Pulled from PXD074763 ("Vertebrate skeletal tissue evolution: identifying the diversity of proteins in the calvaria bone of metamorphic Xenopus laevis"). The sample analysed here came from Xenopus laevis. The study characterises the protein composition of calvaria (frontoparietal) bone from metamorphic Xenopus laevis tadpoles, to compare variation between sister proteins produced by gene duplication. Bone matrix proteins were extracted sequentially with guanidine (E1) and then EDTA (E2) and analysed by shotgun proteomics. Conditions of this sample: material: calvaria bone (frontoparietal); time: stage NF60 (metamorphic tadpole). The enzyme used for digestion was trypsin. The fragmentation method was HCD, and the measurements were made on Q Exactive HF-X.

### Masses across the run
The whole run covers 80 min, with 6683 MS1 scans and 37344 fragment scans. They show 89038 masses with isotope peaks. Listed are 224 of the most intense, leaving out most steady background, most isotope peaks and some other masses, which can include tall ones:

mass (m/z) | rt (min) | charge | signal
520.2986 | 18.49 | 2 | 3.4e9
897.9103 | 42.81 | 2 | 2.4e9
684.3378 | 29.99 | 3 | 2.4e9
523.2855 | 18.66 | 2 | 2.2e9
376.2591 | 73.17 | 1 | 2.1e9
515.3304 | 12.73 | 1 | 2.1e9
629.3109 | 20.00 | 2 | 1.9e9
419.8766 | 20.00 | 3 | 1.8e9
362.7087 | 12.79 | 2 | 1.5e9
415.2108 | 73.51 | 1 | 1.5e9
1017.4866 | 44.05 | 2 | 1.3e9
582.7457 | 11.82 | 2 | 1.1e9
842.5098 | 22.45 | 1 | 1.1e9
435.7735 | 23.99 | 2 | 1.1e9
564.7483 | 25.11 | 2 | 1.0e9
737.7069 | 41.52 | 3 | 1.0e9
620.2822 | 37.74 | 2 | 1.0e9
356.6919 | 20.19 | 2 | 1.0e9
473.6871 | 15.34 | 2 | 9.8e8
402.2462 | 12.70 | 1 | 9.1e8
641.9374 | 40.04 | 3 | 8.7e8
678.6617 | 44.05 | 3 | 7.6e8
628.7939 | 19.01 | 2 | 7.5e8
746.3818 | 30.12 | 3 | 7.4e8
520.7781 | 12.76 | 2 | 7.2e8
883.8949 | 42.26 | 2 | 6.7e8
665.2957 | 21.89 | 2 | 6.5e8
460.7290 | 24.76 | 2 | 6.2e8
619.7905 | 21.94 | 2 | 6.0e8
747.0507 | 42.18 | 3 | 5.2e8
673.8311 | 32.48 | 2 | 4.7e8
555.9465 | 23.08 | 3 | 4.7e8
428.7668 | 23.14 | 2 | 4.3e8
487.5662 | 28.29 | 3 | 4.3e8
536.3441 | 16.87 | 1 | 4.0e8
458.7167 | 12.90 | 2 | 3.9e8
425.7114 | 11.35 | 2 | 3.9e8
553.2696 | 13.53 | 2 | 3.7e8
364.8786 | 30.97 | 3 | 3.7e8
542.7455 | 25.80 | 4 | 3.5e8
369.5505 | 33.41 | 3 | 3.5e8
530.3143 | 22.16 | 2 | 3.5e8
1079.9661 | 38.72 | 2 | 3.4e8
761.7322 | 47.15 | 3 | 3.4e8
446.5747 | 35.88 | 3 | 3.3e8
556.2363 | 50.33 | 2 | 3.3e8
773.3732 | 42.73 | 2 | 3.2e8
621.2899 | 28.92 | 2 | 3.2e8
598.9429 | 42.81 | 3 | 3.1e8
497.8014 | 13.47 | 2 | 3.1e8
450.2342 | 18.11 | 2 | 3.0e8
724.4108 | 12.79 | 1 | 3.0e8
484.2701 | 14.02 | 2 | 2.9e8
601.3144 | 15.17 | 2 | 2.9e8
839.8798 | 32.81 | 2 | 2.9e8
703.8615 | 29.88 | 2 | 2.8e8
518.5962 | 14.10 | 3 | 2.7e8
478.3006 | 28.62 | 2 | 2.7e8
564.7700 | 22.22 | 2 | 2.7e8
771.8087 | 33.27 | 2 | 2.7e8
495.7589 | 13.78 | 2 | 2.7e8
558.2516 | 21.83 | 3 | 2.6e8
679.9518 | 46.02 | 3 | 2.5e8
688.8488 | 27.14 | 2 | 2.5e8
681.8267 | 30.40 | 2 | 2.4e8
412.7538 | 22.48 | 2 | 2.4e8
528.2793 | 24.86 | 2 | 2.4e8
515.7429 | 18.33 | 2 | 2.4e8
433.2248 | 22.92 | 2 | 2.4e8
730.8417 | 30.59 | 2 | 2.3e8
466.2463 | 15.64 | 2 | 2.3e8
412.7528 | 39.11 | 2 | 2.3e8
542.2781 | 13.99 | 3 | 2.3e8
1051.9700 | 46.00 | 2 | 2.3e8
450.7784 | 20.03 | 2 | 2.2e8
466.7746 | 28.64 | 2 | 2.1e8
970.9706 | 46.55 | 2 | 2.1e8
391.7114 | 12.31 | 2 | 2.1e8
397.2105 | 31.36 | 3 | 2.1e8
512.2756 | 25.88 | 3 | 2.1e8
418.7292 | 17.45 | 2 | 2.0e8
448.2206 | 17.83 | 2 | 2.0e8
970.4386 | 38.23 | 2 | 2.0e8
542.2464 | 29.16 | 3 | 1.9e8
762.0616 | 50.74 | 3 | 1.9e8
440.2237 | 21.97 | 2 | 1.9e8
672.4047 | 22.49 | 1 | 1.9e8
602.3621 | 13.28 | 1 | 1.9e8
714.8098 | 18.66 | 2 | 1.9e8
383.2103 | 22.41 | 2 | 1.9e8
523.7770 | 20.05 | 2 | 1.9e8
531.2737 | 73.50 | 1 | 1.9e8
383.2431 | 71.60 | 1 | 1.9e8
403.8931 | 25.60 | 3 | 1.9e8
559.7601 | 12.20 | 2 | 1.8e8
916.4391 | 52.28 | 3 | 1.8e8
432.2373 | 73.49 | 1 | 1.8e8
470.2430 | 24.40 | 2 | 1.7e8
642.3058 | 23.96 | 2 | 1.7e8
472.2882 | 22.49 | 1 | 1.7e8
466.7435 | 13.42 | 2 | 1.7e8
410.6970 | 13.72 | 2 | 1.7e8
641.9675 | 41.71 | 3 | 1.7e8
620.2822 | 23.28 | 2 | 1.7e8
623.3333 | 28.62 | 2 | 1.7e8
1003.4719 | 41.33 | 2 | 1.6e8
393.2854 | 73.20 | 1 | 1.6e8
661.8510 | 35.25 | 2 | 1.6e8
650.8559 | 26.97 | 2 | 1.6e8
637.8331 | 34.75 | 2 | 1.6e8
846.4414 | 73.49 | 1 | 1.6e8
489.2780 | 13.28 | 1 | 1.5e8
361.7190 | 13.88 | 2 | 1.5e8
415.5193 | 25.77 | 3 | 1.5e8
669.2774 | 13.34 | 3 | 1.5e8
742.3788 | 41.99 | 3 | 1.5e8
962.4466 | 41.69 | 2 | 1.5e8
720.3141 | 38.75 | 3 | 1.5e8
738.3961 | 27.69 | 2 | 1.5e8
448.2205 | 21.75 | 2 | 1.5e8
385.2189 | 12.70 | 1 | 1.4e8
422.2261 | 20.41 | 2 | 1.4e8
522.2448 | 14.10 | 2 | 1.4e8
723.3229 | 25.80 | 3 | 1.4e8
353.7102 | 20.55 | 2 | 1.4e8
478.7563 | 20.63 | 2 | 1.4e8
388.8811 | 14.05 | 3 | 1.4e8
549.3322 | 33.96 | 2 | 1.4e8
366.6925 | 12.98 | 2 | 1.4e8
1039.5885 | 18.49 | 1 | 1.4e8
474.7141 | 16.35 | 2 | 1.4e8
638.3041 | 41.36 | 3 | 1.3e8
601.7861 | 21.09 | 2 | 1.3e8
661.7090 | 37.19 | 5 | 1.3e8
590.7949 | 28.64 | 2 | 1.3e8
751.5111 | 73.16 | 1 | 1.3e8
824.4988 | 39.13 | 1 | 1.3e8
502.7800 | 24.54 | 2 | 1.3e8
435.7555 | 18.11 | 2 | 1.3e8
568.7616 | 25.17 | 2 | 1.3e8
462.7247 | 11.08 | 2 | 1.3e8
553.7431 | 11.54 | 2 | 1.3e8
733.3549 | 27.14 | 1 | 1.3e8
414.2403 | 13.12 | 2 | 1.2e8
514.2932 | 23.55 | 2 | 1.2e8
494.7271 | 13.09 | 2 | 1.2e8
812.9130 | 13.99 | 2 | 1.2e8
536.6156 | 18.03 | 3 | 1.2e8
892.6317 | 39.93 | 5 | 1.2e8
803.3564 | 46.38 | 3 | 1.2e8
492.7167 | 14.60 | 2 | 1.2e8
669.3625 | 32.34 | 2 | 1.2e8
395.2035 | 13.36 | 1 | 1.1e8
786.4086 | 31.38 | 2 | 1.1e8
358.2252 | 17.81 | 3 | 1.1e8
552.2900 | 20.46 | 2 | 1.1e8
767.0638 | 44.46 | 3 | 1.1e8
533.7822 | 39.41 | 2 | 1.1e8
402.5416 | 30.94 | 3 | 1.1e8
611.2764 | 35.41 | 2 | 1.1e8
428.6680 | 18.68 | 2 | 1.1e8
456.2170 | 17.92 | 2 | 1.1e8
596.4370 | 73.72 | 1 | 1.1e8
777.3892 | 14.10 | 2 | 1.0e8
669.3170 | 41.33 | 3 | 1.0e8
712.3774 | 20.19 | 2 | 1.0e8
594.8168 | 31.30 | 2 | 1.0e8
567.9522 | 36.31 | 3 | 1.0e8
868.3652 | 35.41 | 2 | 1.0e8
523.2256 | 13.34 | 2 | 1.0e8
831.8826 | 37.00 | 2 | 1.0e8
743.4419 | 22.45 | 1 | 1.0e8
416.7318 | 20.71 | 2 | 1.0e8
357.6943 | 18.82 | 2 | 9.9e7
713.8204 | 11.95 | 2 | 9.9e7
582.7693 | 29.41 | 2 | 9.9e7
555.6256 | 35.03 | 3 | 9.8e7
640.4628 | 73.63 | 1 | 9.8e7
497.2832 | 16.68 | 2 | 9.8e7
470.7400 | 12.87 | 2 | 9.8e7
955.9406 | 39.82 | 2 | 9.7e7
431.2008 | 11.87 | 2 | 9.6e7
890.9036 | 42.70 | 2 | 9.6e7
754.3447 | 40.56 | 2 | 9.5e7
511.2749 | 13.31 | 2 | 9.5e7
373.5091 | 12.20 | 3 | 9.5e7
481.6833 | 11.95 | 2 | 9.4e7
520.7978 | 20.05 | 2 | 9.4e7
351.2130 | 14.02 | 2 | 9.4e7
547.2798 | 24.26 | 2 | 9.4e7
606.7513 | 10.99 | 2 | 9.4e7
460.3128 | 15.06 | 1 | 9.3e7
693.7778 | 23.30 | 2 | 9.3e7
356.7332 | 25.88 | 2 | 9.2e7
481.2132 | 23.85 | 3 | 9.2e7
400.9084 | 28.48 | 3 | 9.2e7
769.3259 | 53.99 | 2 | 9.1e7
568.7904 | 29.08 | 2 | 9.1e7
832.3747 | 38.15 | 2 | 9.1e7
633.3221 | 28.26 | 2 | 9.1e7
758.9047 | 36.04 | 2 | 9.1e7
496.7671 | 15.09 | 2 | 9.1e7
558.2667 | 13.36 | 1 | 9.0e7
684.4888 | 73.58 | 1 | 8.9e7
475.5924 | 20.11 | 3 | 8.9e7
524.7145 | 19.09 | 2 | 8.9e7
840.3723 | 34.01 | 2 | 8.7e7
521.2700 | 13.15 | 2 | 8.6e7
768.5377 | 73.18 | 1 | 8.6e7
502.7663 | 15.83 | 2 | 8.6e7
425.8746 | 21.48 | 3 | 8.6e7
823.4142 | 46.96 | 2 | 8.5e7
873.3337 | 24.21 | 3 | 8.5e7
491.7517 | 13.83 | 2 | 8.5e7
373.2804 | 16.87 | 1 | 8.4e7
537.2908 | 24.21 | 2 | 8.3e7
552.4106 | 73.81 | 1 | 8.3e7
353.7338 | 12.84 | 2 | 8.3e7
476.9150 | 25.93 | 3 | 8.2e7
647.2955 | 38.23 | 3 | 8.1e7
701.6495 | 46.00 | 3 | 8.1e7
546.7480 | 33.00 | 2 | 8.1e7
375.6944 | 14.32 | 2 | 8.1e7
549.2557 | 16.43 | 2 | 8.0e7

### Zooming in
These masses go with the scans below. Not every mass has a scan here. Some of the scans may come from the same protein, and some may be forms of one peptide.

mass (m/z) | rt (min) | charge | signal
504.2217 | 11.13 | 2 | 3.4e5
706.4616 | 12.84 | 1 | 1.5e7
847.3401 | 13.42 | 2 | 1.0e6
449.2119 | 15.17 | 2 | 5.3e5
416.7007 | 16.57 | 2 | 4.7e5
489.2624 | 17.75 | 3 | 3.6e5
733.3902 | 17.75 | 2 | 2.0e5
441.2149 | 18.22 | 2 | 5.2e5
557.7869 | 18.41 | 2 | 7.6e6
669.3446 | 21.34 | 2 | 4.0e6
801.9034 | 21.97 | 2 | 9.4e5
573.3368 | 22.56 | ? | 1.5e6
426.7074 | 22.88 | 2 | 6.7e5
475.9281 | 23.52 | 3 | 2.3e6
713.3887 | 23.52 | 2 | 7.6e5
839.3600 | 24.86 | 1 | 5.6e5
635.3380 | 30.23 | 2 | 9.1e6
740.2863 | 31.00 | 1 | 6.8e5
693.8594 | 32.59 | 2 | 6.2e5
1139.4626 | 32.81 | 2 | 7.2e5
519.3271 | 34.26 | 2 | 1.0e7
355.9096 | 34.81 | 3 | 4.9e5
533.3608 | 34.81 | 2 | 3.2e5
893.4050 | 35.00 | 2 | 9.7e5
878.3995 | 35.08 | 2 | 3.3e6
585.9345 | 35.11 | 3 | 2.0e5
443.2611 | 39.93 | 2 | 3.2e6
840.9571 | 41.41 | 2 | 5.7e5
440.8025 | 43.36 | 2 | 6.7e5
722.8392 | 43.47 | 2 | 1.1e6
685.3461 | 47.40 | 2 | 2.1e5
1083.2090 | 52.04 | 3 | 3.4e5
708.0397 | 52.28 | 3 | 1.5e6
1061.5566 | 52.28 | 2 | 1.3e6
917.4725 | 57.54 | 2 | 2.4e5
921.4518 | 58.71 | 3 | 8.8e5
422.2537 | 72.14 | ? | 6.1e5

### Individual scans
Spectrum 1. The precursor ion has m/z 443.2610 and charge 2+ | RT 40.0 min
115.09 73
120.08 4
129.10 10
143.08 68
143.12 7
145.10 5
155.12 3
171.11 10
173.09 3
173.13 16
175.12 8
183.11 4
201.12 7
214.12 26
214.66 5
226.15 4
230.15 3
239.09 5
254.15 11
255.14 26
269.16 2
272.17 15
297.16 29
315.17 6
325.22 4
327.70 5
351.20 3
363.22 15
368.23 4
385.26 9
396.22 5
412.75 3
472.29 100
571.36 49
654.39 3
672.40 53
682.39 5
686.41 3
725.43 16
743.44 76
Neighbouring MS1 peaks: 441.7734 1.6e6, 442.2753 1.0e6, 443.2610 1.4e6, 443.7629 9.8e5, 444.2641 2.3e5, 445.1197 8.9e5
Top candidate: VSQVSLPR
Est. probability: 0.70
Interpreted peaks: y1 at 175.12 | y2 at 272.17 | y3 at 385.26 | y4 at 472.29 | y5 at 571.36 | b3 at 315.17 | y2-NH3 at 255.14 | y3-NH3 at 368.23 | y6-NH3 at 682.39 | b3-H2O at 297.16 | b4-H2O at 396.22

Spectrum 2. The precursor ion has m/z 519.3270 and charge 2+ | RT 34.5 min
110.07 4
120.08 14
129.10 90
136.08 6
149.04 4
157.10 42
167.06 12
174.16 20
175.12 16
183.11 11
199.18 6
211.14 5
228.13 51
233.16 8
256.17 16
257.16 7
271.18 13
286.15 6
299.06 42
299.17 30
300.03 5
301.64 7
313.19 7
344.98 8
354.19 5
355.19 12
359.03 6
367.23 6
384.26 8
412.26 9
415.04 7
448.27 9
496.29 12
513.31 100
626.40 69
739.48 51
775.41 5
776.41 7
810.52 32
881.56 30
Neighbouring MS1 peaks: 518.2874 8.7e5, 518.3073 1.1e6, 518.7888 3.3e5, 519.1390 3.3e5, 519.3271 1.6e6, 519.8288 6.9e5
Top candidate: GVAAIIPIQR
Est. probability: 0.99
Protein: Serine protease HTRA1 (htra1, A6YFB5)
Interpreted peaks: y1 at 175.12 | y4 at 513.31 | y5 at 626.40 | y6 at 739.48 | y7 at 810.52 | y8 at 881.56 | b2 at 157.10 | b3 at 228.13 | b4 at 299.17 | b5 at 412.26 | y2-NH3 at 286.15 | y4-NH3 at 496.29 | a2 at 129.10 | a4 at 271.18 | a5 at 384.26 | int. IP at 211.14 | int. AAI at 256.17

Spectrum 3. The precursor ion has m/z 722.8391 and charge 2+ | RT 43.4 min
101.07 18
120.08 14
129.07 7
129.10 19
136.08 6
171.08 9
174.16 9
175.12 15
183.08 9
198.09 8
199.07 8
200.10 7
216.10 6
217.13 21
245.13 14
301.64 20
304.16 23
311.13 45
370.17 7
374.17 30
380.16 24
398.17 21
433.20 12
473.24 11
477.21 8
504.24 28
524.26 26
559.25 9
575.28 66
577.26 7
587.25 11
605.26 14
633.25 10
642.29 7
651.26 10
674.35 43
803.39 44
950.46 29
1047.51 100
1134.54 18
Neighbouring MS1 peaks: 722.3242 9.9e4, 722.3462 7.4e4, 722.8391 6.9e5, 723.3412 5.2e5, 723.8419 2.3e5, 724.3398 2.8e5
Top candidate: (pyro)-QAQSPFEVAAEER
Est. probability: 0.99
Protein: Leukocyte cell-derived chemotaxin 1 (XELAEV_18013231mg, A0A974DP84)
Interpreted peaks: y1 at 175.12 | y2 at 304.16 | y3 at 433.20 | y4 at 504.24 | y5 at 575.28 | y6 at 674.35 | y7 at 803.39 | y8 at 950.46 | y9 at 1047.51 | y9++ at 524.26 | y10 at 1134.54 | b2 at 183.08 | b3 at 311.13 | b4 at 398.17 | b6 at 642.29 | b4-H2O at 380.16 | b5-H2O at 477.21 | a4 at 370.17 | int. QS-H2O at 198.09 | int. AQ at 200.10 | int. QS at 216.10 | int. PF-CO at 217.13 | int. PF at 245.13 | int. PFE at 374.17 | int. PFEV at 473.24 | imm. Q at 101.07 | imm. F at 120.08

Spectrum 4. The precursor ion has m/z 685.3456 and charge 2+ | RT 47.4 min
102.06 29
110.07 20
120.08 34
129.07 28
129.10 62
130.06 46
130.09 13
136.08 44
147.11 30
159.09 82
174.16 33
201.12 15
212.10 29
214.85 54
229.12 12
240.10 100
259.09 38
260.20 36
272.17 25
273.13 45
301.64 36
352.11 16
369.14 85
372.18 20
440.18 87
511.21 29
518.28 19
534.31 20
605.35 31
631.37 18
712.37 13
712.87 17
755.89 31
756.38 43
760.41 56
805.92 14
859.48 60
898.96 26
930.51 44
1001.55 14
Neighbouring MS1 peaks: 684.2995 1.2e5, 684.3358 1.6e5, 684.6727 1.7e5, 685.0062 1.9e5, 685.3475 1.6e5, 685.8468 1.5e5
Top candidate: (pyro)-QQEAAVELEELK
Est. probability: 0.99
Protein: Non-muscle caldesmon isoform X1 (LOC100653508, A0A8J1MGD3)
Interpreted peaks: y1 at 147.11 | y2 at 260.20 | y4 at 518.28 | y5 at 631.37 | y6 at 760.41 | y7 at 859.48 | y8 at 930.51 | y9 at 1001.55 | b2 at 240.10 | b3 at 369.14 | b4 at 440.18 | b5 at 511.21 | y1-H2O at 129.10 | y1-NH3 at 130.09 | b3-NH3 at 352.11 | a2 at 212.10 | int. VE-CO at 201.12 | int. VE at 229.12 | int. EE at 259.09 | int. ELE at 372.18 | imm. E at 102.06

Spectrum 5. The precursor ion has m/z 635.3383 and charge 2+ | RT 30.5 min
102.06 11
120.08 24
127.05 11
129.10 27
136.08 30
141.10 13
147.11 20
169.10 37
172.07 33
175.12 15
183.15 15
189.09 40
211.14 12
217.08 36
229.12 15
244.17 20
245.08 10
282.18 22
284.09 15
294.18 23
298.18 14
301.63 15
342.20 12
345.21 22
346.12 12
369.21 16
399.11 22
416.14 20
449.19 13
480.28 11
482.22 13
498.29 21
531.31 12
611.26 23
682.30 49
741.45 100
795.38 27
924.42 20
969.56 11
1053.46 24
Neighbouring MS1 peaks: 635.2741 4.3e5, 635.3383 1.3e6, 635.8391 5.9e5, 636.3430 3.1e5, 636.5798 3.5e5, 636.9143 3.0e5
Top candidate: GNEDIPISVTPK
Est. probability: 0.99
Protein: Serine protease HTRA1 (htra1, A6YFB5)
Interpreted peaks: y1 at 147.11 | y2 at 244.17 | y3 at 345.21 | y5 at 531.31 | y7 at 741.45 | y9 at 969.56 | b2 at 172.07 | b4 at 416.14 | y1-H2O at 129.10 | b3-NH3 at 284.09 | b4-NH3 at 399.11 | int. PIS at 298.18 | int. PISVT at 498.29 | imm. E at 102.06
Apparently also in the isolation window: SEEELAEC(cam)FR/2 at m/z 635.27, with y1 at 175.12 | b2 at 217.08 | b3 at 346.12 | y3 at 482.22 | y4 at 611.26 | y5 at 682.30 | y6 at 795.38 | y7 at 924.42 | y8 at 1053.46

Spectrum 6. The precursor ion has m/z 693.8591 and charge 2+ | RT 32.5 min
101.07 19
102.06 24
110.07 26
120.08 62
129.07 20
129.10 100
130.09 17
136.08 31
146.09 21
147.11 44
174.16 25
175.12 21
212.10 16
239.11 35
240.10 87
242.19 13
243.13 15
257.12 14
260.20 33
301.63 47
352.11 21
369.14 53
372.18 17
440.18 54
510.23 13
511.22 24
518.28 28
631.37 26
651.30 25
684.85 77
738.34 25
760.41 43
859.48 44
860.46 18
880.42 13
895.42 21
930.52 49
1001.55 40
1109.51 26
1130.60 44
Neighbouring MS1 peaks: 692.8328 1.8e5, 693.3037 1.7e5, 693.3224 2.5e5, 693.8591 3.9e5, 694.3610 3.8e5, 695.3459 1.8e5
Compared with scan 4, this peptide measures about 17.03 Da heavier. The peaks in common include scan 4's y1, y2, y4, y5, y6, y7, y8 and y9. Shifted by that mass: that scan's b2 to 257.12.
Top candidate: QQEAAVELEELK
Est. probability: 0.99
Protein: Non-muscle caldesmon isoform X1 (LOC100653508, A0A8J1MGD3)
Interpreted peaks: y1 at 147.11 | y2 at 260.20 | y4 at 518.28 | y5 at 631.37 | y6 at 760.41 | y7 at 859.48 | y8 at 930.52 | y9 at 1001.55 | y10 at 1130.60 | b2 at 257.12 | y1-H2O at 129.10 | y1-NH3 at 130.09 | y2-H2O at 242.19 | b2-H2O at 239.11 | b2-NH3 at 240.10 | b3-NH3 at 369.14 | b4-NH3 at 440.18 | b5-H2O at 510.23 | b5-NH3 at 511.22 | b7-H2O at 738.34 | b10-H2O at 1109.51 | a1 at 101.07 | precursor-H2O++ at 684.85 | int. EL at 243.13 | int. ELE at 372.18 | imm. E at 102.06

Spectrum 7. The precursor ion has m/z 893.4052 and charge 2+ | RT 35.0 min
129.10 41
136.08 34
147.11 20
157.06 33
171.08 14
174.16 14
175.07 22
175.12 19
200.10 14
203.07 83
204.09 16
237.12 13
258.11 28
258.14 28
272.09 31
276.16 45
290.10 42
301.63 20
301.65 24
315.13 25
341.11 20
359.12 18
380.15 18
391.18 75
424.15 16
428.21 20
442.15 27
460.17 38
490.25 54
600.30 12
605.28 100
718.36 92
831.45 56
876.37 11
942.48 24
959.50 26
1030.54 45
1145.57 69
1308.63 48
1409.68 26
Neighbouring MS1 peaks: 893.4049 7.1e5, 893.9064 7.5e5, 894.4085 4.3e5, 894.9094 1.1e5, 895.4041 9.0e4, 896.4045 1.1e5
Top candidate: SDSSTYDAQIIDVDEK
Est. probability: 0.99
Protein: a variant or close relative of Serine protease HTRA1 (htra1, A6YFB5)
Interpreted peaks: y1 at 147.11 | y2 at 276.16 | y3 at 391.18 | y4 at 490.25 | y5 at 605.28 | y6 at 718.36 | y7 at 831.45 | y8 at 959.50 | y9 at 1030.54 | y10 at 1145.57 | y11 at 1308.63 | y12 at 1409.68 | b2 at 203.07 | b3 at 290.10 | y1-H2O at 129.10 | y2-H2O at 258.14 | y8-NH3 at 942.48 | b3-H2O at 272.09 | b4-H2O at 359.12 | b5-H2O at 460.17 | a2 at 175.07 | int. AQ at 200.10 | int. DAQ at 315.13 | int. TYD at 380.15 | int. DAQI at 428.21 | imm. Y at 136.08

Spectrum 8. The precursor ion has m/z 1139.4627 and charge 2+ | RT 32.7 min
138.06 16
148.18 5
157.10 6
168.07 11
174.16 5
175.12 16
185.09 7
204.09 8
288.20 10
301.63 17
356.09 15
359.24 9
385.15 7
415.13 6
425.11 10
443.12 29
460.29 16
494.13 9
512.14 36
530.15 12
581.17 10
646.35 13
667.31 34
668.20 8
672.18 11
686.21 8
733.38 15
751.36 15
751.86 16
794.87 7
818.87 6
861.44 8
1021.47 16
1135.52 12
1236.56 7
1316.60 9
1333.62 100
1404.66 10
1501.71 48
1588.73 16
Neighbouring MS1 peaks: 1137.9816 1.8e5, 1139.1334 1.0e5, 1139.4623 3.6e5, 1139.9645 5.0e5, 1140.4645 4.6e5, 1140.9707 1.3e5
Top candidate: C(pyrocam)DPSSC(cam)SPAPTNC(cam)QSGETALR
Est. probability: 0.70
Protein: Serine protease HTRA1 (htra1, A6YFB5), if the peptide is right
Interpreted peaks: y1 at 175.12 | y2 at 288.20 | y3 at 359.24 | y4 at 460.29 | y6 at 646.35 | y7 at 733.38 | y8 at 861.44 | y9 at 1021.47 | y10 at 1135.52 | y11 at 1236.56 | y12 at 1333.62 | y12++ at 667.31 | y13 at 1404.66 | y14 at 1501.71 | y14++ at 751.36 | y15 at 1588.73 | y15++ at 794.87 | b3 at 356.09 | b4 at 443.12 | b5 at 530.15 | y12-NH3 at 1316.60 | b4-H2O at 425.11 | b5-H2O at 512.14 | b6-H2O at 672.18 | a4 at 415.13 | int. PS-CO at 157.10 | int. PS at 185.09 | y14++ isotope at 751.86

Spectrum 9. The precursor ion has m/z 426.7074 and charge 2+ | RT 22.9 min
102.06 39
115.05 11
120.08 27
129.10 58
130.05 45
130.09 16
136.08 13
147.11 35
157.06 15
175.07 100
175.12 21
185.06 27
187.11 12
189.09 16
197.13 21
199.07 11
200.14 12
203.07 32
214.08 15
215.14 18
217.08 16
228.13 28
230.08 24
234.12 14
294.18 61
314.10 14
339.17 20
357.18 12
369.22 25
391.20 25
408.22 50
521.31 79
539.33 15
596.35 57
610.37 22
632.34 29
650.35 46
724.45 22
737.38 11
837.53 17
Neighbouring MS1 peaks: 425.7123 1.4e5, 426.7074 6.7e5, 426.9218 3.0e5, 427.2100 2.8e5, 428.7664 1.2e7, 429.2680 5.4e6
Top candidate: DSELNFK
Est. probability: 0.99
Protein: protein S100-A13 (LOC108699645, A0A1L8FD87)
Interpreted peaks: y1 at 147.11 | y2 at 294.18 | y3 at 408.22 | y4 at 521.31 | y5 at 650.35 | y6 at 737.38 | b2 at 203.07 | y1-H2O at 129.10 | y1-NH3 at 130.09 | y3-NH3 at 391.20 | y5-H2O at 632.34 | b2-H2O at 185.06 | b3-H2O at 314.10 | a2 at 175.07 | int. SE-CO at 189.09 | int. SE-H2O at 199.07 | int. LN-CO at 200.14 | int. SE at 217.08 | int. LN at 228.13 | int. ELN-H2O at 339.17 | int. ELN at 357.18 | imm. E at 102.06 | imm. F at 120.08

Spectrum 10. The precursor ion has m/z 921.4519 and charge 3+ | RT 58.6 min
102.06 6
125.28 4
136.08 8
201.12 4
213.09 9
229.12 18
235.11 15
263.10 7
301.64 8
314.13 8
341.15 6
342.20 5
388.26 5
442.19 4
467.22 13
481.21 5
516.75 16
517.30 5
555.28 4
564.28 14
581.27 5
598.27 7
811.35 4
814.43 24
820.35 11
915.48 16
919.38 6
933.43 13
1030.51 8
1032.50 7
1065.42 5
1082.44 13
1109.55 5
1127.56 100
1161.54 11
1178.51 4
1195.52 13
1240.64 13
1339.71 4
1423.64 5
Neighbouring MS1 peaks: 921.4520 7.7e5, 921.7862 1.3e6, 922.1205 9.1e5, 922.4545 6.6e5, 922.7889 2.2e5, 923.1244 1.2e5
Top candidate: DFPENTSGAYIVEVLPDTPAEEAGLK
Est. probability: 0.90
Protein: Serine protease HTRA1 (htra1, A6YFB5)
Interpreted peaks: y4 at 388.26 | y5 at 517.30 | y8 at 814.43 | y9 at 915.48 | y10 at 1030.51 | y11 at 1127.56 | y11++ at 564.28 | y12 at 1240.64 | y13 at 1339.71 | b2 at 263.10 | b9 at 919.38 | b10 at 1082.44 | b11 at 1195.52 | b13 at 1423.64 | y11-H2O at 1109.55 | y11-H2O++ at 555.28 | b10-NH3 at 1065.42 | b11-NH3 at 1178.51 | a2 at 235.11 | int. VE-CO at 201.12 | int. PD at 213.09 | int. VE at 229.12 | int. PDT at 314.13 | int. PEN at 341.15 | int. IVE at 342.20 | int. PENT at 442.19 | imm. E at 102.06 | imm. Y at 136.08

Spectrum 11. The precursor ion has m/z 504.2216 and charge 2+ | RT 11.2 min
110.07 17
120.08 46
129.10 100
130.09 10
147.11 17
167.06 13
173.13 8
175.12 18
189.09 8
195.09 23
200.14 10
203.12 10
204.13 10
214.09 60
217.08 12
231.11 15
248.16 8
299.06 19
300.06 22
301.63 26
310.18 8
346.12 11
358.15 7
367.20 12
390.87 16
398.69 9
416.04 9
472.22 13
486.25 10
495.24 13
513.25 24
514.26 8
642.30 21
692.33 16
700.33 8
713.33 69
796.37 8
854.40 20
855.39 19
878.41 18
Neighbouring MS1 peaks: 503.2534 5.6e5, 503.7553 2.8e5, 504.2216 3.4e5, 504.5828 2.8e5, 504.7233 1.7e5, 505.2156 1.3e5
Top candidate: FM(ox)AESHNR
Est. probability: 0.99
Protein: Serine protease HTRA1 (htra1, A6YFB5)
Interpreted peaks: y1 at 175.12 | y4 at 513.25 | y5 at 642.30 | y6 at 713.33 | y4-H2O at 495.24 | y7-CH4SO at 796.37 | b2-CH4SO at 231.11 | precursor-CH4SO++ at 472.22 | imm. H at 110.07 | imm. F at 120.08

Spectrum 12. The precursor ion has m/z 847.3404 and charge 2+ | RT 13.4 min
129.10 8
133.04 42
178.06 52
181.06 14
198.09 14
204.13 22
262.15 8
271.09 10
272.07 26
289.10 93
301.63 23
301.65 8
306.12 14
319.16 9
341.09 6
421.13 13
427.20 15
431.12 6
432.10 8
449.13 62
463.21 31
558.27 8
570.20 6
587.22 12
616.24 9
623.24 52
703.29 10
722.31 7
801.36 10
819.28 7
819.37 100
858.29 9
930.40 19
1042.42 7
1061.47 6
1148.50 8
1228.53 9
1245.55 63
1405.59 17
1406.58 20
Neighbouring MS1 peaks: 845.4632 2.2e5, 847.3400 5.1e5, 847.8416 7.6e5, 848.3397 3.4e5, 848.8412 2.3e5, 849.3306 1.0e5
Top candidate: C(cam)QC(cam)PSNQPVC(cam)GSDGK
Est. probability: 0.99
Protein: Serine protease HTRA1 (htra1, A6YFB5)
Interpreted peaks: y2 at 204.13 | y3 at 319.16 | y5 at 463.21 | y6 at 623.24 | y7 at 722.31 | y8 at 819.37 | y10 at 1061.47 | y11 at 1148.50 | y12 at 1245.55 | y13 at 1405.59 | y13++ at 703.29 | b2 at 289.10 | b3 at 449.13 | y1-H2O at 129.10 | y8-H2O at 801.36 | y9-NH3 at 930.40 | y12-NH3 at 1228.53 | b2-H2O at 271.09 | b2-NH3 at 272.07 | b3-H2O at 431.12 | b3-NH3 at 432.10 | b7-NH3 at 858.29 | a1 at 133.04 | a3 at 421.13 | int. PSNQ at 427.20 | int. PVC(cam)GSD at 616.24 | y13 isotope at 1406.58

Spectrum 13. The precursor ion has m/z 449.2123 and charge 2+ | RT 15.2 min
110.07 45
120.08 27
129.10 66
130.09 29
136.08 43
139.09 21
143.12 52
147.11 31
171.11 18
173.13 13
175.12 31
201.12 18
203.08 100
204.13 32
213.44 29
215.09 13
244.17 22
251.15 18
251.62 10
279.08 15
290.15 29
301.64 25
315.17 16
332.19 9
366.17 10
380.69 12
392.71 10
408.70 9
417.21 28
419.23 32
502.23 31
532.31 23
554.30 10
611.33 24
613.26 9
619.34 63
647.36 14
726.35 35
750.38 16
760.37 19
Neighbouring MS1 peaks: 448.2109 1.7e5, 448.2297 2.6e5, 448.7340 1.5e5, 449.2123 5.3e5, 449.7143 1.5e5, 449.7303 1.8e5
Top candidate: M(ox)MSLSQGK
Est. probability: 0.95
Protein: Serine protease HTRA1 (htra1, A6YFB5)
Interpreted peaks: y1 at 147.11 | y2 at 204.13 | y3 at 332.19 | y4 at 419.23 | y5 at 532.31 | y6 at 619.34 | y7 at 750.38 | b2 at 279.08 | y1-H2O at 129.10 | y1-NH3 at 130.09 | y3-NH3 at 315.17 | b2-CH4SO at 215.09 | precursor-CH4SO++ at 417.21

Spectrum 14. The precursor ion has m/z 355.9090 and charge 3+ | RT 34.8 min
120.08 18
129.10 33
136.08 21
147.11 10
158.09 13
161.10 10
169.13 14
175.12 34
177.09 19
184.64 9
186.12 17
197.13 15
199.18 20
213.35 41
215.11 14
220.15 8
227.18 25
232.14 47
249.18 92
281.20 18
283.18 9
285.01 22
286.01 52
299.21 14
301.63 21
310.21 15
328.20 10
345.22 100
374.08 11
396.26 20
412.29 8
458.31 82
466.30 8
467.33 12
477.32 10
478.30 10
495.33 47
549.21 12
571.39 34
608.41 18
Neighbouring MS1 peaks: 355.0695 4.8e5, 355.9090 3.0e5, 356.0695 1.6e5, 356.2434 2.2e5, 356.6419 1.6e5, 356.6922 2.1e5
Top candidate: GKLPVLLLGR
Est. probability: 0.99
Protein: Serine protease HTRA1 (htra1, A6YFB5)
Interpreted peaks: y1 at 175.12 | y2 at 232.14 | y3 at 345.22 | y4 at 458.31 | y5 at 571.39 | b2 at 186.12 | b3 at 299.21 | b4 at 396.26 | b5 at 495.33 | b6 at 608.41 | y1-NH3 at 158.09 | y2-NH3 at 215.11 | y3-NH3 at 328.20 | b3-H2O at 281.20 | b5-H2O at 477.32 | b5-NH3 at 478.30 | a5 at 467.33 | int. PV-CO at 169.13 | int. PV at 197.13 | int. LL-CO at 199.18 | int. LL at 227.18 | int. LPV at 310.21

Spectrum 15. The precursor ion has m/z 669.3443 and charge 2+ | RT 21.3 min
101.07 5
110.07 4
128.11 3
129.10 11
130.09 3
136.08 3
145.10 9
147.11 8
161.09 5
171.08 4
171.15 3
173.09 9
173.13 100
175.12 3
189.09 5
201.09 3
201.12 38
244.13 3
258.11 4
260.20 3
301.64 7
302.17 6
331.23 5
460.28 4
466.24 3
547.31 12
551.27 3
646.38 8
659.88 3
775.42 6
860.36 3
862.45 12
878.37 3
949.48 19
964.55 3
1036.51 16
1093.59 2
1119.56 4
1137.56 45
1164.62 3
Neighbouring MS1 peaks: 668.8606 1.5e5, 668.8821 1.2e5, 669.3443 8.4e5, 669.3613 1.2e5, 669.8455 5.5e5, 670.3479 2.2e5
Top candidate: TVTSSSEVSEAIK
Est. probability: 0.99
Protein: Serine protease HTRA1 (htra1, A6YFB5)
Interpreted peaks: y1 at 147.11 | y2 at 260.20 | y3 at 331.23 | y4 at 460.28 | y5 at 547.31 | y6 at 646.38 | y7 at 775.42 | y8 at 862.45 | y9 at 949.48 | y10 at 1036.51 | y11 at 1137.56 | b2 at 201.12 | b3 at 302.17 | y1-H2O at 129.10 | y1-NH3 at 130.09 | y9-H2O++ at 466.24 | y11-H2O at 1119.56 | a2 at 173.13 | int. TS-CO at 161.09 | int. TS-H2O at 171.08 | int. EA-CO at 173.09 | int. TS at 189.09 | int. EA at 201.09

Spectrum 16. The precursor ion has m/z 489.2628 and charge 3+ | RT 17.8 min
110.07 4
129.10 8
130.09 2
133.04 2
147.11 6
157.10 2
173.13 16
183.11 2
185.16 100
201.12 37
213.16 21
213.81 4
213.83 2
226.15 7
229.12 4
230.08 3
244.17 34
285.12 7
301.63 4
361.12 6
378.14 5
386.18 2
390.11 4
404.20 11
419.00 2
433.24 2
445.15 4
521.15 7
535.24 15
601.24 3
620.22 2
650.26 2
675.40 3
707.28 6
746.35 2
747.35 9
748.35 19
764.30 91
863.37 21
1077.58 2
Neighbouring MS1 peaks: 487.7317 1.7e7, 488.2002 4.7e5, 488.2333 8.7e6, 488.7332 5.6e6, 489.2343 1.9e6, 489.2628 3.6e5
Compared with scan 15, the neutral mass is about 128.09 Da heavier. The peaks in common include that scan's b2 and y1. Moved by the same mass: scan 15's y5 to 675.40 (y6 here), y9 to 1077.58 (y10 here).
Top candidate: TVTSSSEVSEAIKK
Est. probability: 0.90
Protein: Serine protease HTRA1 (htra1, A6YFB5)
Interpreted peaks: y1 at 147.11 | y6 at 675.40 | y10 at 1077.58 | b2 at 201.12 | y1-H2O at 129.10 | y1-NH3 at 130.09 | b2-H2O at 183.11 | a2 at 173.13
Apparently also in the isolation window: IVGGDMC(cam)PK/2 at m/z 488.73, with b2 at 213.16 | y2 at 244.17 | y3 at 404.20 | y4 at 535.24 | y5 at 650.26 | y6 at 707.28 | y7 at 764.30 | y8 at 863.37

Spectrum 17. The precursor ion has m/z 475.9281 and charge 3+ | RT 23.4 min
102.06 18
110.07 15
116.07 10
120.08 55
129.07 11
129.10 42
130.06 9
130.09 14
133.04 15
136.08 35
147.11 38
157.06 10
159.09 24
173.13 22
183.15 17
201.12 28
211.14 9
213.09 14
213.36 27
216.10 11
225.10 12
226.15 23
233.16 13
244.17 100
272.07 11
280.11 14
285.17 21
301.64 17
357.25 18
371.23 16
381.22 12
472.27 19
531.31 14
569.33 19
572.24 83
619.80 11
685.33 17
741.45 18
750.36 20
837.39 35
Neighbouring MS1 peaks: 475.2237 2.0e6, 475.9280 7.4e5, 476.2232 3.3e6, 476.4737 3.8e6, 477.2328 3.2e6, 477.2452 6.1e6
Compared with scan 5, this peptide measures about 156.10 Da heavier. Recurring here: scan 5's y1, y2, y5 and y7. Moved by the same mass: scan 5's b4 to 572.24 (b5 here).
Top candidate: RGNEDIPISVTPK
Est. probability: 0.90
Protein: Serine protease HTRA1 (htra1, A6YFB5)
Interpreted peaks: y1 at 147.11 | y2 at 244.17 | y5 at 531.31 | y7 at 741.45 | y7++ at 371.23 | b5 at 572.24 | b6 at 685.33 | y1-H2O at 129.10 | y1-NH3 at 130.09 | y2-H2O at 226.15 | imm. E at 102.06

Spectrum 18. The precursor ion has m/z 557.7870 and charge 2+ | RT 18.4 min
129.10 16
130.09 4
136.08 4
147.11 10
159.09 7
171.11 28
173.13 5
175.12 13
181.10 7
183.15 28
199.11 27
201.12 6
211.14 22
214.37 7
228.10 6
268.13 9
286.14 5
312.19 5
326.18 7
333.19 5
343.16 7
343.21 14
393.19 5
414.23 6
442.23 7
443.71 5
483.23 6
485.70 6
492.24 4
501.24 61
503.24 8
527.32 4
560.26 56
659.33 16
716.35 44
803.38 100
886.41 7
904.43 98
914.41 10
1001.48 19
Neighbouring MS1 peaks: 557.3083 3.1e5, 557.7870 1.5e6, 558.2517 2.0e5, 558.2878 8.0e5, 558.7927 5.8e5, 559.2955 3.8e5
Top candidate: LPTSGVGC(cam)PAR
Est. probability: 0.99
Protein: Serine protease HTRA1 (htra1, A6YFB5)
Interpreted peaks: y1 at 175.12 | y3 at 343.21 | y4 at 503.24 | y5 at 560.26 | y6 at 659.33 | y7 at 716.35 | y8 at 803.38 | y9 at 904.43 | y10 at 1001.48 | y10++ at 501.24 | b2 at 211.14 | b3 at 312.19 | y3-NH3 at 326.18 | y8-H2O++ at 393.19 | y9-H2O at 886.41 | y9-H2O++ at 443.71 | y10-H2O++ at 492.24 | a2 at 183.15 | int. PT-CO at 171.11 | int. PT-H2O at 181.10 | int. PT at 199.11 | int. PTS-H2O at 268.13 | int. PTS at 286.14 | int. PTSG at 343.16 | int. PTSGV at 442.23

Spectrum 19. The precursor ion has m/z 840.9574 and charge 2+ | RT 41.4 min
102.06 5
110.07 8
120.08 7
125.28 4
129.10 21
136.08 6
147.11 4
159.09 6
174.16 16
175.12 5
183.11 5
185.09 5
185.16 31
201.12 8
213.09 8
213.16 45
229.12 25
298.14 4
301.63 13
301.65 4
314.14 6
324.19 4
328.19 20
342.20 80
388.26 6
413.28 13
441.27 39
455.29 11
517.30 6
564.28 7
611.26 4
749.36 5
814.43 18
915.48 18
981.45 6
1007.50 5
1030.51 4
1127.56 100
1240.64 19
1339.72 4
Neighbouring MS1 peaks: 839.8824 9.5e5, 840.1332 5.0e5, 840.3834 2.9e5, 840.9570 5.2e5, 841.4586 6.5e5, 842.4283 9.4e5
Against scan 10, this peptide measures about 1081.43 Da lighter. Shared peaks include that scan's y5, y8, y9, y10, y11, y11++, y12 and y13. Moved by the same mass: that scan's b13 to 342.20 (b3 here).
Top candidate: IVEVLPDTPAEEAGLK
Est. probability: 0.99
Protein: Serine protease HTRA1 (htra1, A6YFB5)
Interpreted peaks: y1 at 147.11 | y4 at 388.26 | y5 at 517.30 | y8 at 814.43 | y9 at 915.48 | y10 at 1030.51 | y11 at 1127.56 | y11++ at 564.28 | y12 at 1240.64 | y13 at 1339.72 | b2 at 213.16 | b3 at 342.20 | b4 at 441.27 | y1-H2O at 129.10 | b3-H2O at 324.19 | a2 at 185.16 | a4 at 413.28 | int. PD-CO at 185.09 | int. VE-CO at 201.12 | int. PD at 213.09 | int. VE at 229.12 | int. PAE at 298.14 | int. PDT at 314.14 | int. VEV at 328.19 | imm. E at 102.06

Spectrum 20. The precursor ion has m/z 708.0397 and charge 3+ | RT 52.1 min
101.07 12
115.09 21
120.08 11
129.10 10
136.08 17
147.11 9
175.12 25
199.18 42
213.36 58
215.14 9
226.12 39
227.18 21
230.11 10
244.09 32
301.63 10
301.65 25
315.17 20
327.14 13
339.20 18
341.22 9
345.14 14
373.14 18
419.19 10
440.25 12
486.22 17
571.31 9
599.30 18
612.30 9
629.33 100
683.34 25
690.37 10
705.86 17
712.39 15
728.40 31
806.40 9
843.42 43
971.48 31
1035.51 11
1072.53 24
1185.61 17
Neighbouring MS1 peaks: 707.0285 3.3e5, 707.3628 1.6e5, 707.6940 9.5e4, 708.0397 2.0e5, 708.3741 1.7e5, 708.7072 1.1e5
Top candidate: LLNEELPQLTQDVPLEDR
Est. probability: 0.99
Protein: protein S100-A13 (LOC108699645, A0A1L8FD87)
Interpreted peaks: y1 at 175.12 | y3 at 419.19 | y5 at 629.33 | y5++ at 315.17 | y6 at 728.40 | y7 at 843.42 | y8 at 971.48 | y9 at 1072.53 | y10 at 1185.61 | y12++ at 705.86 | b2 at 227.18 | b3 at 341.22 | b5 at 599.30 | b6 at 712.39 | y5-NH3 at 612.30 | a2 at 199.18 | a5 at 571.31 | int. LT at 215.14 | int. PQ at 226.12 | int. TQ at 230.11 | int. NE at 244.09 | int. LPQ at 339.20 | int. TQD at 345.14 | int. NEE at 373.14 | int. PQLT at 440.25 | int. LNEE at 486.22 | int. PQLTQD at 683.34 | imm. Q at 101.07

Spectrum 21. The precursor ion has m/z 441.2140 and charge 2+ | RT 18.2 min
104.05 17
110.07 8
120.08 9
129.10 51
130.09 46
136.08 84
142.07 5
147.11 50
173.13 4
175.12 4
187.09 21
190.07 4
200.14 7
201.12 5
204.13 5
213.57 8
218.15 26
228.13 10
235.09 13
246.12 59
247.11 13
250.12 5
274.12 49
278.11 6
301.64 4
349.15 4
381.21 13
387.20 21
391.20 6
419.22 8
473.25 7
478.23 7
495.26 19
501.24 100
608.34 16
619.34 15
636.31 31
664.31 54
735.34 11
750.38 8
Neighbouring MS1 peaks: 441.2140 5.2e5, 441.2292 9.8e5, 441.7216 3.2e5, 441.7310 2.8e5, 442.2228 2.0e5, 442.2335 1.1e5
Against scan 13, this peptide measures about 16.00 Da lighter. Recurring here: scan 13's y1, y2, y4, y6 and y7.
Top candidate: MMSLSQGK
Est. probability: 0.99
Protein: Serine protease HTRA1 (htra1, A6YFB5)
Interpreted peaks: y1 at 147.11 | y2 at 204.13 | y4 at 419.22 | y6 at 619.34 | y7 at 750.38 | y1-H2O at 129.10 | y1-NH3 at 130.09 | a2 at 235.09 | imm. M at 104.05

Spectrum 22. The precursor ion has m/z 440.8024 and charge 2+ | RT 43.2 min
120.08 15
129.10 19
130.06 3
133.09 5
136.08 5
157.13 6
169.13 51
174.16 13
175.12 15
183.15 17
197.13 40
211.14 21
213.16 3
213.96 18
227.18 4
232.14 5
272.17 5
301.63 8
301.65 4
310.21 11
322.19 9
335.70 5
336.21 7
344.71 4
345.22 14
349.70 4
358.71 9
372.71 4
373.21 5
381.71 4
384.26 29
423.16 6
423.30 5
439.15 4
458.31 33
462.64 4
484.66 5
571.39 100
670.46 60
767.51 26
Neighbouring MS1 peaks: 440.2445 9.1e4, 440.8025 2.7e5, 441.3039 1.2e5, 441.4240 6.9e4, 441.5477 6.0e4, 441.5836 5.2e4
Against scan 14, this peptide measures about 185.11 Da lighter. The peaks in common include scan 14's y1, y2, y3, y4 and y5. Shifted by that mass: scan 14's b4 to 211.14 (b2 here), b5 to 310.21 (b3 here), b6 to 423.30 (b4 here).
Top candidate: LPVLLLGR
Est. probability: 0.99
Protein: Serine protease HTRA1 (htra1, A6YFB5)
Interpreted peaks: y1 at 175.12 | y2 at 232.14 | y3 at 345.22 | y4 at 458.31 | y5 at 571.39 | y6 at 670.46 | y7 at 767.51 | y7++ at 384.26 | b2 at 211.14 | b3 at 310.21 | b4 at 423.30 | a2 at 183.15 | int. PV-CO at 169.13 | int. PV at 197.13 | int. VL at 213.16 | int. LL at 227.18

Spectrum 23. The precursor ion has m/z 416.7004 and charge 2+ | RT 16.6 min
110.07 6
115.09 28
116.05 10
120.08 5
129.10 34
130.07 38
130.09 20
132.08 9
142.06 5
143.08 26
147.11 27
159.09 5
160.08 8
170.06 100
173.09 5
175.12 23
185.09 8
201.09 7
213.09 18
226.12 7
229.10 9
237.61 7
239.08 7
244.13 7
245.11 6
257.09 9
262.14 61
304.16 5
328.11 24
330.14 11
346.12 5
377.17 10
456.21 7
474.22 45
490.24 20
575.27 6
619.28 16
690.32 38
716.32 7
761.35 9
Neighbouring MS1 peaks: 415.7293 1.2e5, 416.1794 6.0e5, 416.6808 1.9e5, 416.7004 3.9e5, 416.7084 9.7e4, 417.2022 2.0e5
Top candidate: AAAEWER
Est. probability: 0.99
Protein: a variant or close relative of Serine protease HTRA1 (htra1, A6YFB5)
Interpreted peaks: y1 at 175.12 | y2 at 304.16 | y3 at 490.24 | y4 at 619.28 | y5 at 690.32 | y6 at 761.35 | b2 at 143.08 | a2 at 115.09 | imm. W at 159.09

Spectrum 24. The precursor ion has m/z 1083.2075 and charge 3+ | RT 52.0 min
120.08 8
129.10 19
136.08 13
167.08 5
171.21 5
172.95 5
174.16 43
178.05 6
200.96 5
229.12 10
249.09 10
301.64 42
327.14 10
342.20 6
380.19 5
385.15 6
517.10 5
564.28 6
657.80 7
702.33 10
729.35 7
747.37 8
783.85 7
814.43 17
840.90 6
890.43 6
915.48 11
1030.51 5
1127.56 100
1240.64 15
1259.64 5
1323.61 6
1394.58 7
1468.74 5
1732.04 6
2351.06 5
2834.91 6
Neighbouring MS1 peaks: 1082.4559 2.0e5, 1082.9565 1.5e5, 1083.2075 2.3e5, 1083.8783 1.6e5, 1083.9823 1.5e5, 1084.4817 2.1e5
Top candidate: EQVKDFPENTSGAYIVEVLPDTPAEEAGLK picked at isotope +1
Est. probability: 0.90
Protein: Serine protease HTRA1 (htra1, A6YFB5)
Interpreted peaks: y8 at 814.43 | y9 at 915.48 | y10 at 1030.51 | y11 at 1127.56 | y11++ at 564.28 | y12 at 1240.64 | y14 at 1468.74 | b6 at 747.37 | b13++ at 702.33 | b14++ at 783.85 | y1-H2O at 129.10 | b6-H2O at 729.35 | b12-H2O++ at 657.80 | int. VE at 229.12 | int. IVE at 342.20 | imm. F at 120.08 | imm. Y at 136.08

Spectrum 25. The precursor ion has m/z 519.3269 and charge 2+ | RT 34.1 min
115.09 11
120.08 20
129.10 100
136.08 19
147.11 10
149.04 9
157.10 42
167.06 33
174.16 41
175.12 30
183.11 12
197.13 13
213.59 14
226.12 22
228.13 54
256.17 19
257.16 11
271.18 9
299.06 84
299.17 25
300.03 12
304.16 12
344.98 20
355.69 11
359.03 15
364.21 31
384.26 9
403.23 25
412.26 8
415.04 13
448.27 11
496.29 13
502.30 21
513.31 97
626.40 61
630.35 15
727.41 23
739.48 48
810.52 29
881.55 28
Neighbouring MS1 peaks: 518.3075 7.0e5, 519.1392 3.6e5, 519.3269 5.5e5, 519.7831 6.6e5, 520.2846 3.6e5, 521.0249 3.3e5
Same precursor as scan 2 and at about the same time. Recurring here: scan 2's b4, b5, y1, y4, y5, y6, y7 and y8.
Top candidate: GVAAIIPIQR
Est. probability: 0.99
Protein: Serine protease HTRA1 (htra1, A6YFB5)
Interpreted peaks: y1 at 175.12 | y4 at 513.31 | y5 at 626.40 | y6 at 739.48 | y7 at 810.52 | y8 at 881.55 | b2 at 157.10 | b3 at 228.13 | b4 at 299.17 | b5 at 412.26 | y4-NH3 at 496.29 | a2 at 129.10 | a4 at 271.18 | a5 at 384.26 | int. AAI at 256.17

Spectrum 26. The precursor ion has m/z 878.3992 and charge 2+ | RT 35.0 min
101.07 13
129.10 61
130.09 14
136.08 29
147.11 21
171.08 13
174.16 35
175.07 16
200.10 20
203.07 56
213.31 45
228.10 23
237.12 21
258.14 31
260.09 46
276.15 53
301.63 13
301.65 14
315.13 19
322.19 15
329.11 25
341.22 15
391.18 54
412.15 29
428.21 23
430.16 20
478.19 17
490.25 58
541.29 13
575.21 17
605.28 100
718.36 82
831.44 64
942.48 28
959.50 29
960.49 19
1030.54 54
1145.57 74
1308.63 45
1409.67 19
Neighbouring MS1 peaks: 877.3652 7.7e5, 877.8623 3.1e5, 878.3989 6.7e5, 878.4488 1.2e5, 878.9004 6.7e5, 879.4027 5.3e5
Top candidate: SDGSTYDAQIIDVDEK
Est. probability: 0.99
Protein: Serine protease HTRA1 (htra1, A6YFB5)
Interpreted peaks: y1 at 147.11 | y2 at 276.15 | y3 at 391.18 | y4 at 490.25 | y5 at 605.28 | y6 at 718.36 | y7 at 831.44 | y8 at 959.50 | y9 at 1030.54 | y10 at 1145.57 | y11 at 1308.63 | y12 at 1409.67 | b2 at 203.07 | b3 at 260.09 | y1-H2O at 129.10 | y1-NH3 at 130.09 | y2-H2O at 258.14 | y8-NH3 at 942.48 | b4-H2O at 329.11 | b5-H2O at 430.16 | a2 at 175.07 | int. AQ at 200.10 | int. DAQ at 315.13 | int. DAQI at 428.21 | int. YDAQ at 478.19 | imm. Q at 101.07 | imm. Y at 136.08

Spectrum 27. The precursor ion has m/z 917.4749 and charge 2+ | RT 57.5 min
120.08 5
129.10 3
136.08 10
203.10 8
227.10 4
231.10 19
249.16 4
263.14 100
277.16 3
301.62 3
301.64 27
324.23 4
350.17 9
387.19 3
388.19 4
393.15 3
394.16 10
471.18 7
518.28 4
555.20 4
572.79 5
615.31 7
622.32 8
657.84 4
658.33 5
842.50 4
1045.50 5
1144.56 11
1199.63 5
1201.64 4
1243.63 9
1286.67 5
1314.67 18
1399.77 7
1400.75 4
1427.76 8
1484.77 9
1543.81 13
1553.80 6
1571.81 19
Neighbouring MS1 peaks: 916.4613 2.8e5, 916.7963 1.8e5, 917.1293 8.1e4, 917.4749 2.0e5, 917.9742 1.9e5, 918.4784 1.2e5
Top candidate: SEELRPGEFVVAIGSPF
Est. probability: 0.99
Protein: Serine protease HTRA1 (htra1, A6YFB5)
Interpreted peaks: y2 at 263.14 | y3 at 350.17 | b5 at 615.31 | b9 at 1045.50 | b10 at 1144.56 | b10++ at 572.79 | b11 at 1243.63 | b11++ at 622.32 | b12 at 1314.67 | b12++ at 657.84 | b13 at 1427.76 | b14 at 1484.77 | b15 at 1571.81 | b15-H2O at 1553.80 | a12 at 1286.67 | a15 at 1543.81 | imm. F at 120.08 | b12++ isotope at 658.33

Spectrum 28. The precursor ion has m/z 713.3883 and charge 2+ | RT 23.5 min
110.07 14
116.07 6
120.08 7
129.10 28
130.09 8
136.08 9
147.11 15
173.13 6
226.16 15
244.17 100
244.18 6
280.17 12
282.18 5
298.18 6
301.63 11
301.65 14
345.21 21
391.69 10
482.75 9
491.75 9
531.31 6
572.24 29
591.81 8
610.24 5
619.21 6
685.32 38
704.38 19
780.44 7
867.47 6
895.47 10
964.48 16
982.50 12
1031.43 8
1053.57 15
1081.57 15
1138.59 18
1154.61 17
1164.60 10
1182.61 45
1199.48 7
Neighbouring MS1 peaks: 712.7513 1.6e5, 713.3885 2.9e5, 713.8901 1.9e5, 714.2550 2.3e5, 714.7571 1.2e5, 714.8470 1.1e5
Same neutral mass as scan 17, in a different charge state and at about the same time. Recurring here: that scan's b5, b6, y1, y2 and y5.
Top candidate: RGNEDIPISVTPK
Est. probability: 0.99
Protein: Serine protease HTRA1 (htra1, A6YFB5)
Interpreted peaks: y1 at 147.11 | y2 at 244.17 | y3 at 345.21 | y5 at 531.31 | b5 at 572.24 | b6 at 685.32 | b7++ at 391.69 | b8 at 895.47 | b9 at 982.50 | b9++ at 491.75 | b10 at 1081.57 | b11 at 1182.61 | b11++ at 591.81 | y1-H2O at 129.10 | y1-NH3 at 130.09 | y2-H2O at 226.16 | b9-H2O at 964.48 | b9-H2O++ at 482.75 | b11-H2O at 1164.60 | a8 at 867.47 | a10 at 1053.57 | a11 at 1154.61 | precursor-H2O++ at 704.38 | int. PIS-H2O at 280.17 | int. PIS at 298.18

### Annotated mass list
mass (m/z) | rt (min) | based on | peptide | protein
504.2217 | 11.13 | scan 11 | FM(ox)AESHNR | htra1
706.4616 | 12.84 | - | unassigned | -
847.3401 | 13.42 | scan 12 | C(cam)QC(cam)PSNQPVC(cam)GSDGK | htra1
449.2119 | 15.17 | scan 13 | M(ox)MSLSQGK | htra1
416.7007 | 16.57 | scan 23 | AAAEWER | a variant or close relative of htra1
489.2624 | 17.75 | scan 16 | TVTSSSEVSEAIKK | htra1
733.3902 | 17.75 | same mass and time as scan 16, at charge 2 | TVTSSSEVSEAIKK | htra1
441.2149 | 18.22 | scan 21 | MMSLSQGK | htra1
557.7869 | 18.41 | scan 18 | LPTSGVGC(cam)PAR | htra1
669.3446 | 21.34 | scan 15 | TVTSSSEVSEAIK | htra1
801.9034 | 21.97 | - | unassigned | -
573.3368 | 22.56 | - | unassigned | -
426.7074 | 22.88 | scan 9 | DSELNFK | protein S100-A13 (A0A1L8FD87)
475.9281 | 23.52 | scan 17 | RGNEDIPISVTPK | htra1
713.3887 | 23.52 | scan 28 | RGNEDIPISVTPK | htra1
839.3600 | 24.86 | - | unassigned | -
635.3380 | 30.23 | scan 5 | GNEDIPISVTPK | htra1
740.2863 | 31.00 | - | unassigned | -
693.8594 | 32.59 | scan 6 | QQEAAVELEELK | Non-muscle caldesmon isoform X1 (A0A8J1MGD3)
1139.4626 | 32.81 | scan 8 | C(pyrocam)DPSSC(cam)SPAPTNC(cam)QSGETALR (uncertain) | htra1, if the peptide is right
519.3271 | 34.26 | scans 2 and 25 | GVAAIIPIQR | htra1
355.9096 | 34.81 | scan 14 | GKLPVLLLGR | htra1
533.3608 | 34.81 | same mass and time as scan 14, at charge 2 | GKLPVLLLGR | htra1
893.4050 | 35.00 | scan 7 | SDSSTYDAQIIDVDEK | a variant or close relative of htra1
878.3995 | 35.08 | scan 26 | SDGSTYDAQIIDVDEK | htra1
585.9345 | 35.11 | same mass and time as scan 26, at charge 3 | SDGSTYDAQIIDVDEK | htra1
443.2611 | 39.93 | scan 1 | VSQVSLPR (uncertain) | -
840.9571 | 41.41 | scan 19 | IVEVLPDTPAEEAGLK | htra1
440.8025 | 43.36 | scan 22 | LPVLLLGR | htra1
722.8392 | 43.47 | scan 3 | (pyro)-QAQSPFEVAAEER | Leukocyte cell-derived chemotaxin 1 (A0A974DP84)
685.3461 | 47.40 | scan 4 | (pyro)-QQEAAVELEELK | Non-muscle caldesmon isoform X1 (A0A8J1MGD3)
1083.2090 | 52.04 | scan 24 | EQVKDFPENTSGAYIVEVLPDTPAEEAGLK picked at isotope +1 | htra1
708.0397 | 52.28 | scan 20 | LLNEELPQLTQDVPLEDR | protein S100-A13 (A0A1L8FD87)
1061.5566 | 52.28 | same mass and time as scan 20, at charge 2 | LLNEELPQLTQDVPLEDR | protein S100-A13 (A0A1L8FD87)
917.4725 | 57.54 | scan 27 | SEELRPGEFVVAIGSPF | htra1
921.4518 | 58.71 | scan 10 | DFPENTSGAYIVEVLPDTPAEEAGLK | htra1
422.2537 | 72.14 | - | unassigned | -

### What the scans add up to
- Scans 2, 5, 7, 10, 11, 12, 13, 14, 15, 16, 17, 18, 19, 21, 22, 23, 24, 25, 26, 27 and 28: 18 peptides of Serine protease HTRA1 (htra1, A6YFB5) or of its close relatives. Scan 8 may belong here too.
- Scans 9 and 20: 2 peptides of protein S100-A13 (LOC108699645, A0A1L8FD87). These scans cover residues 40-57 and 66-72 of its 95 residues.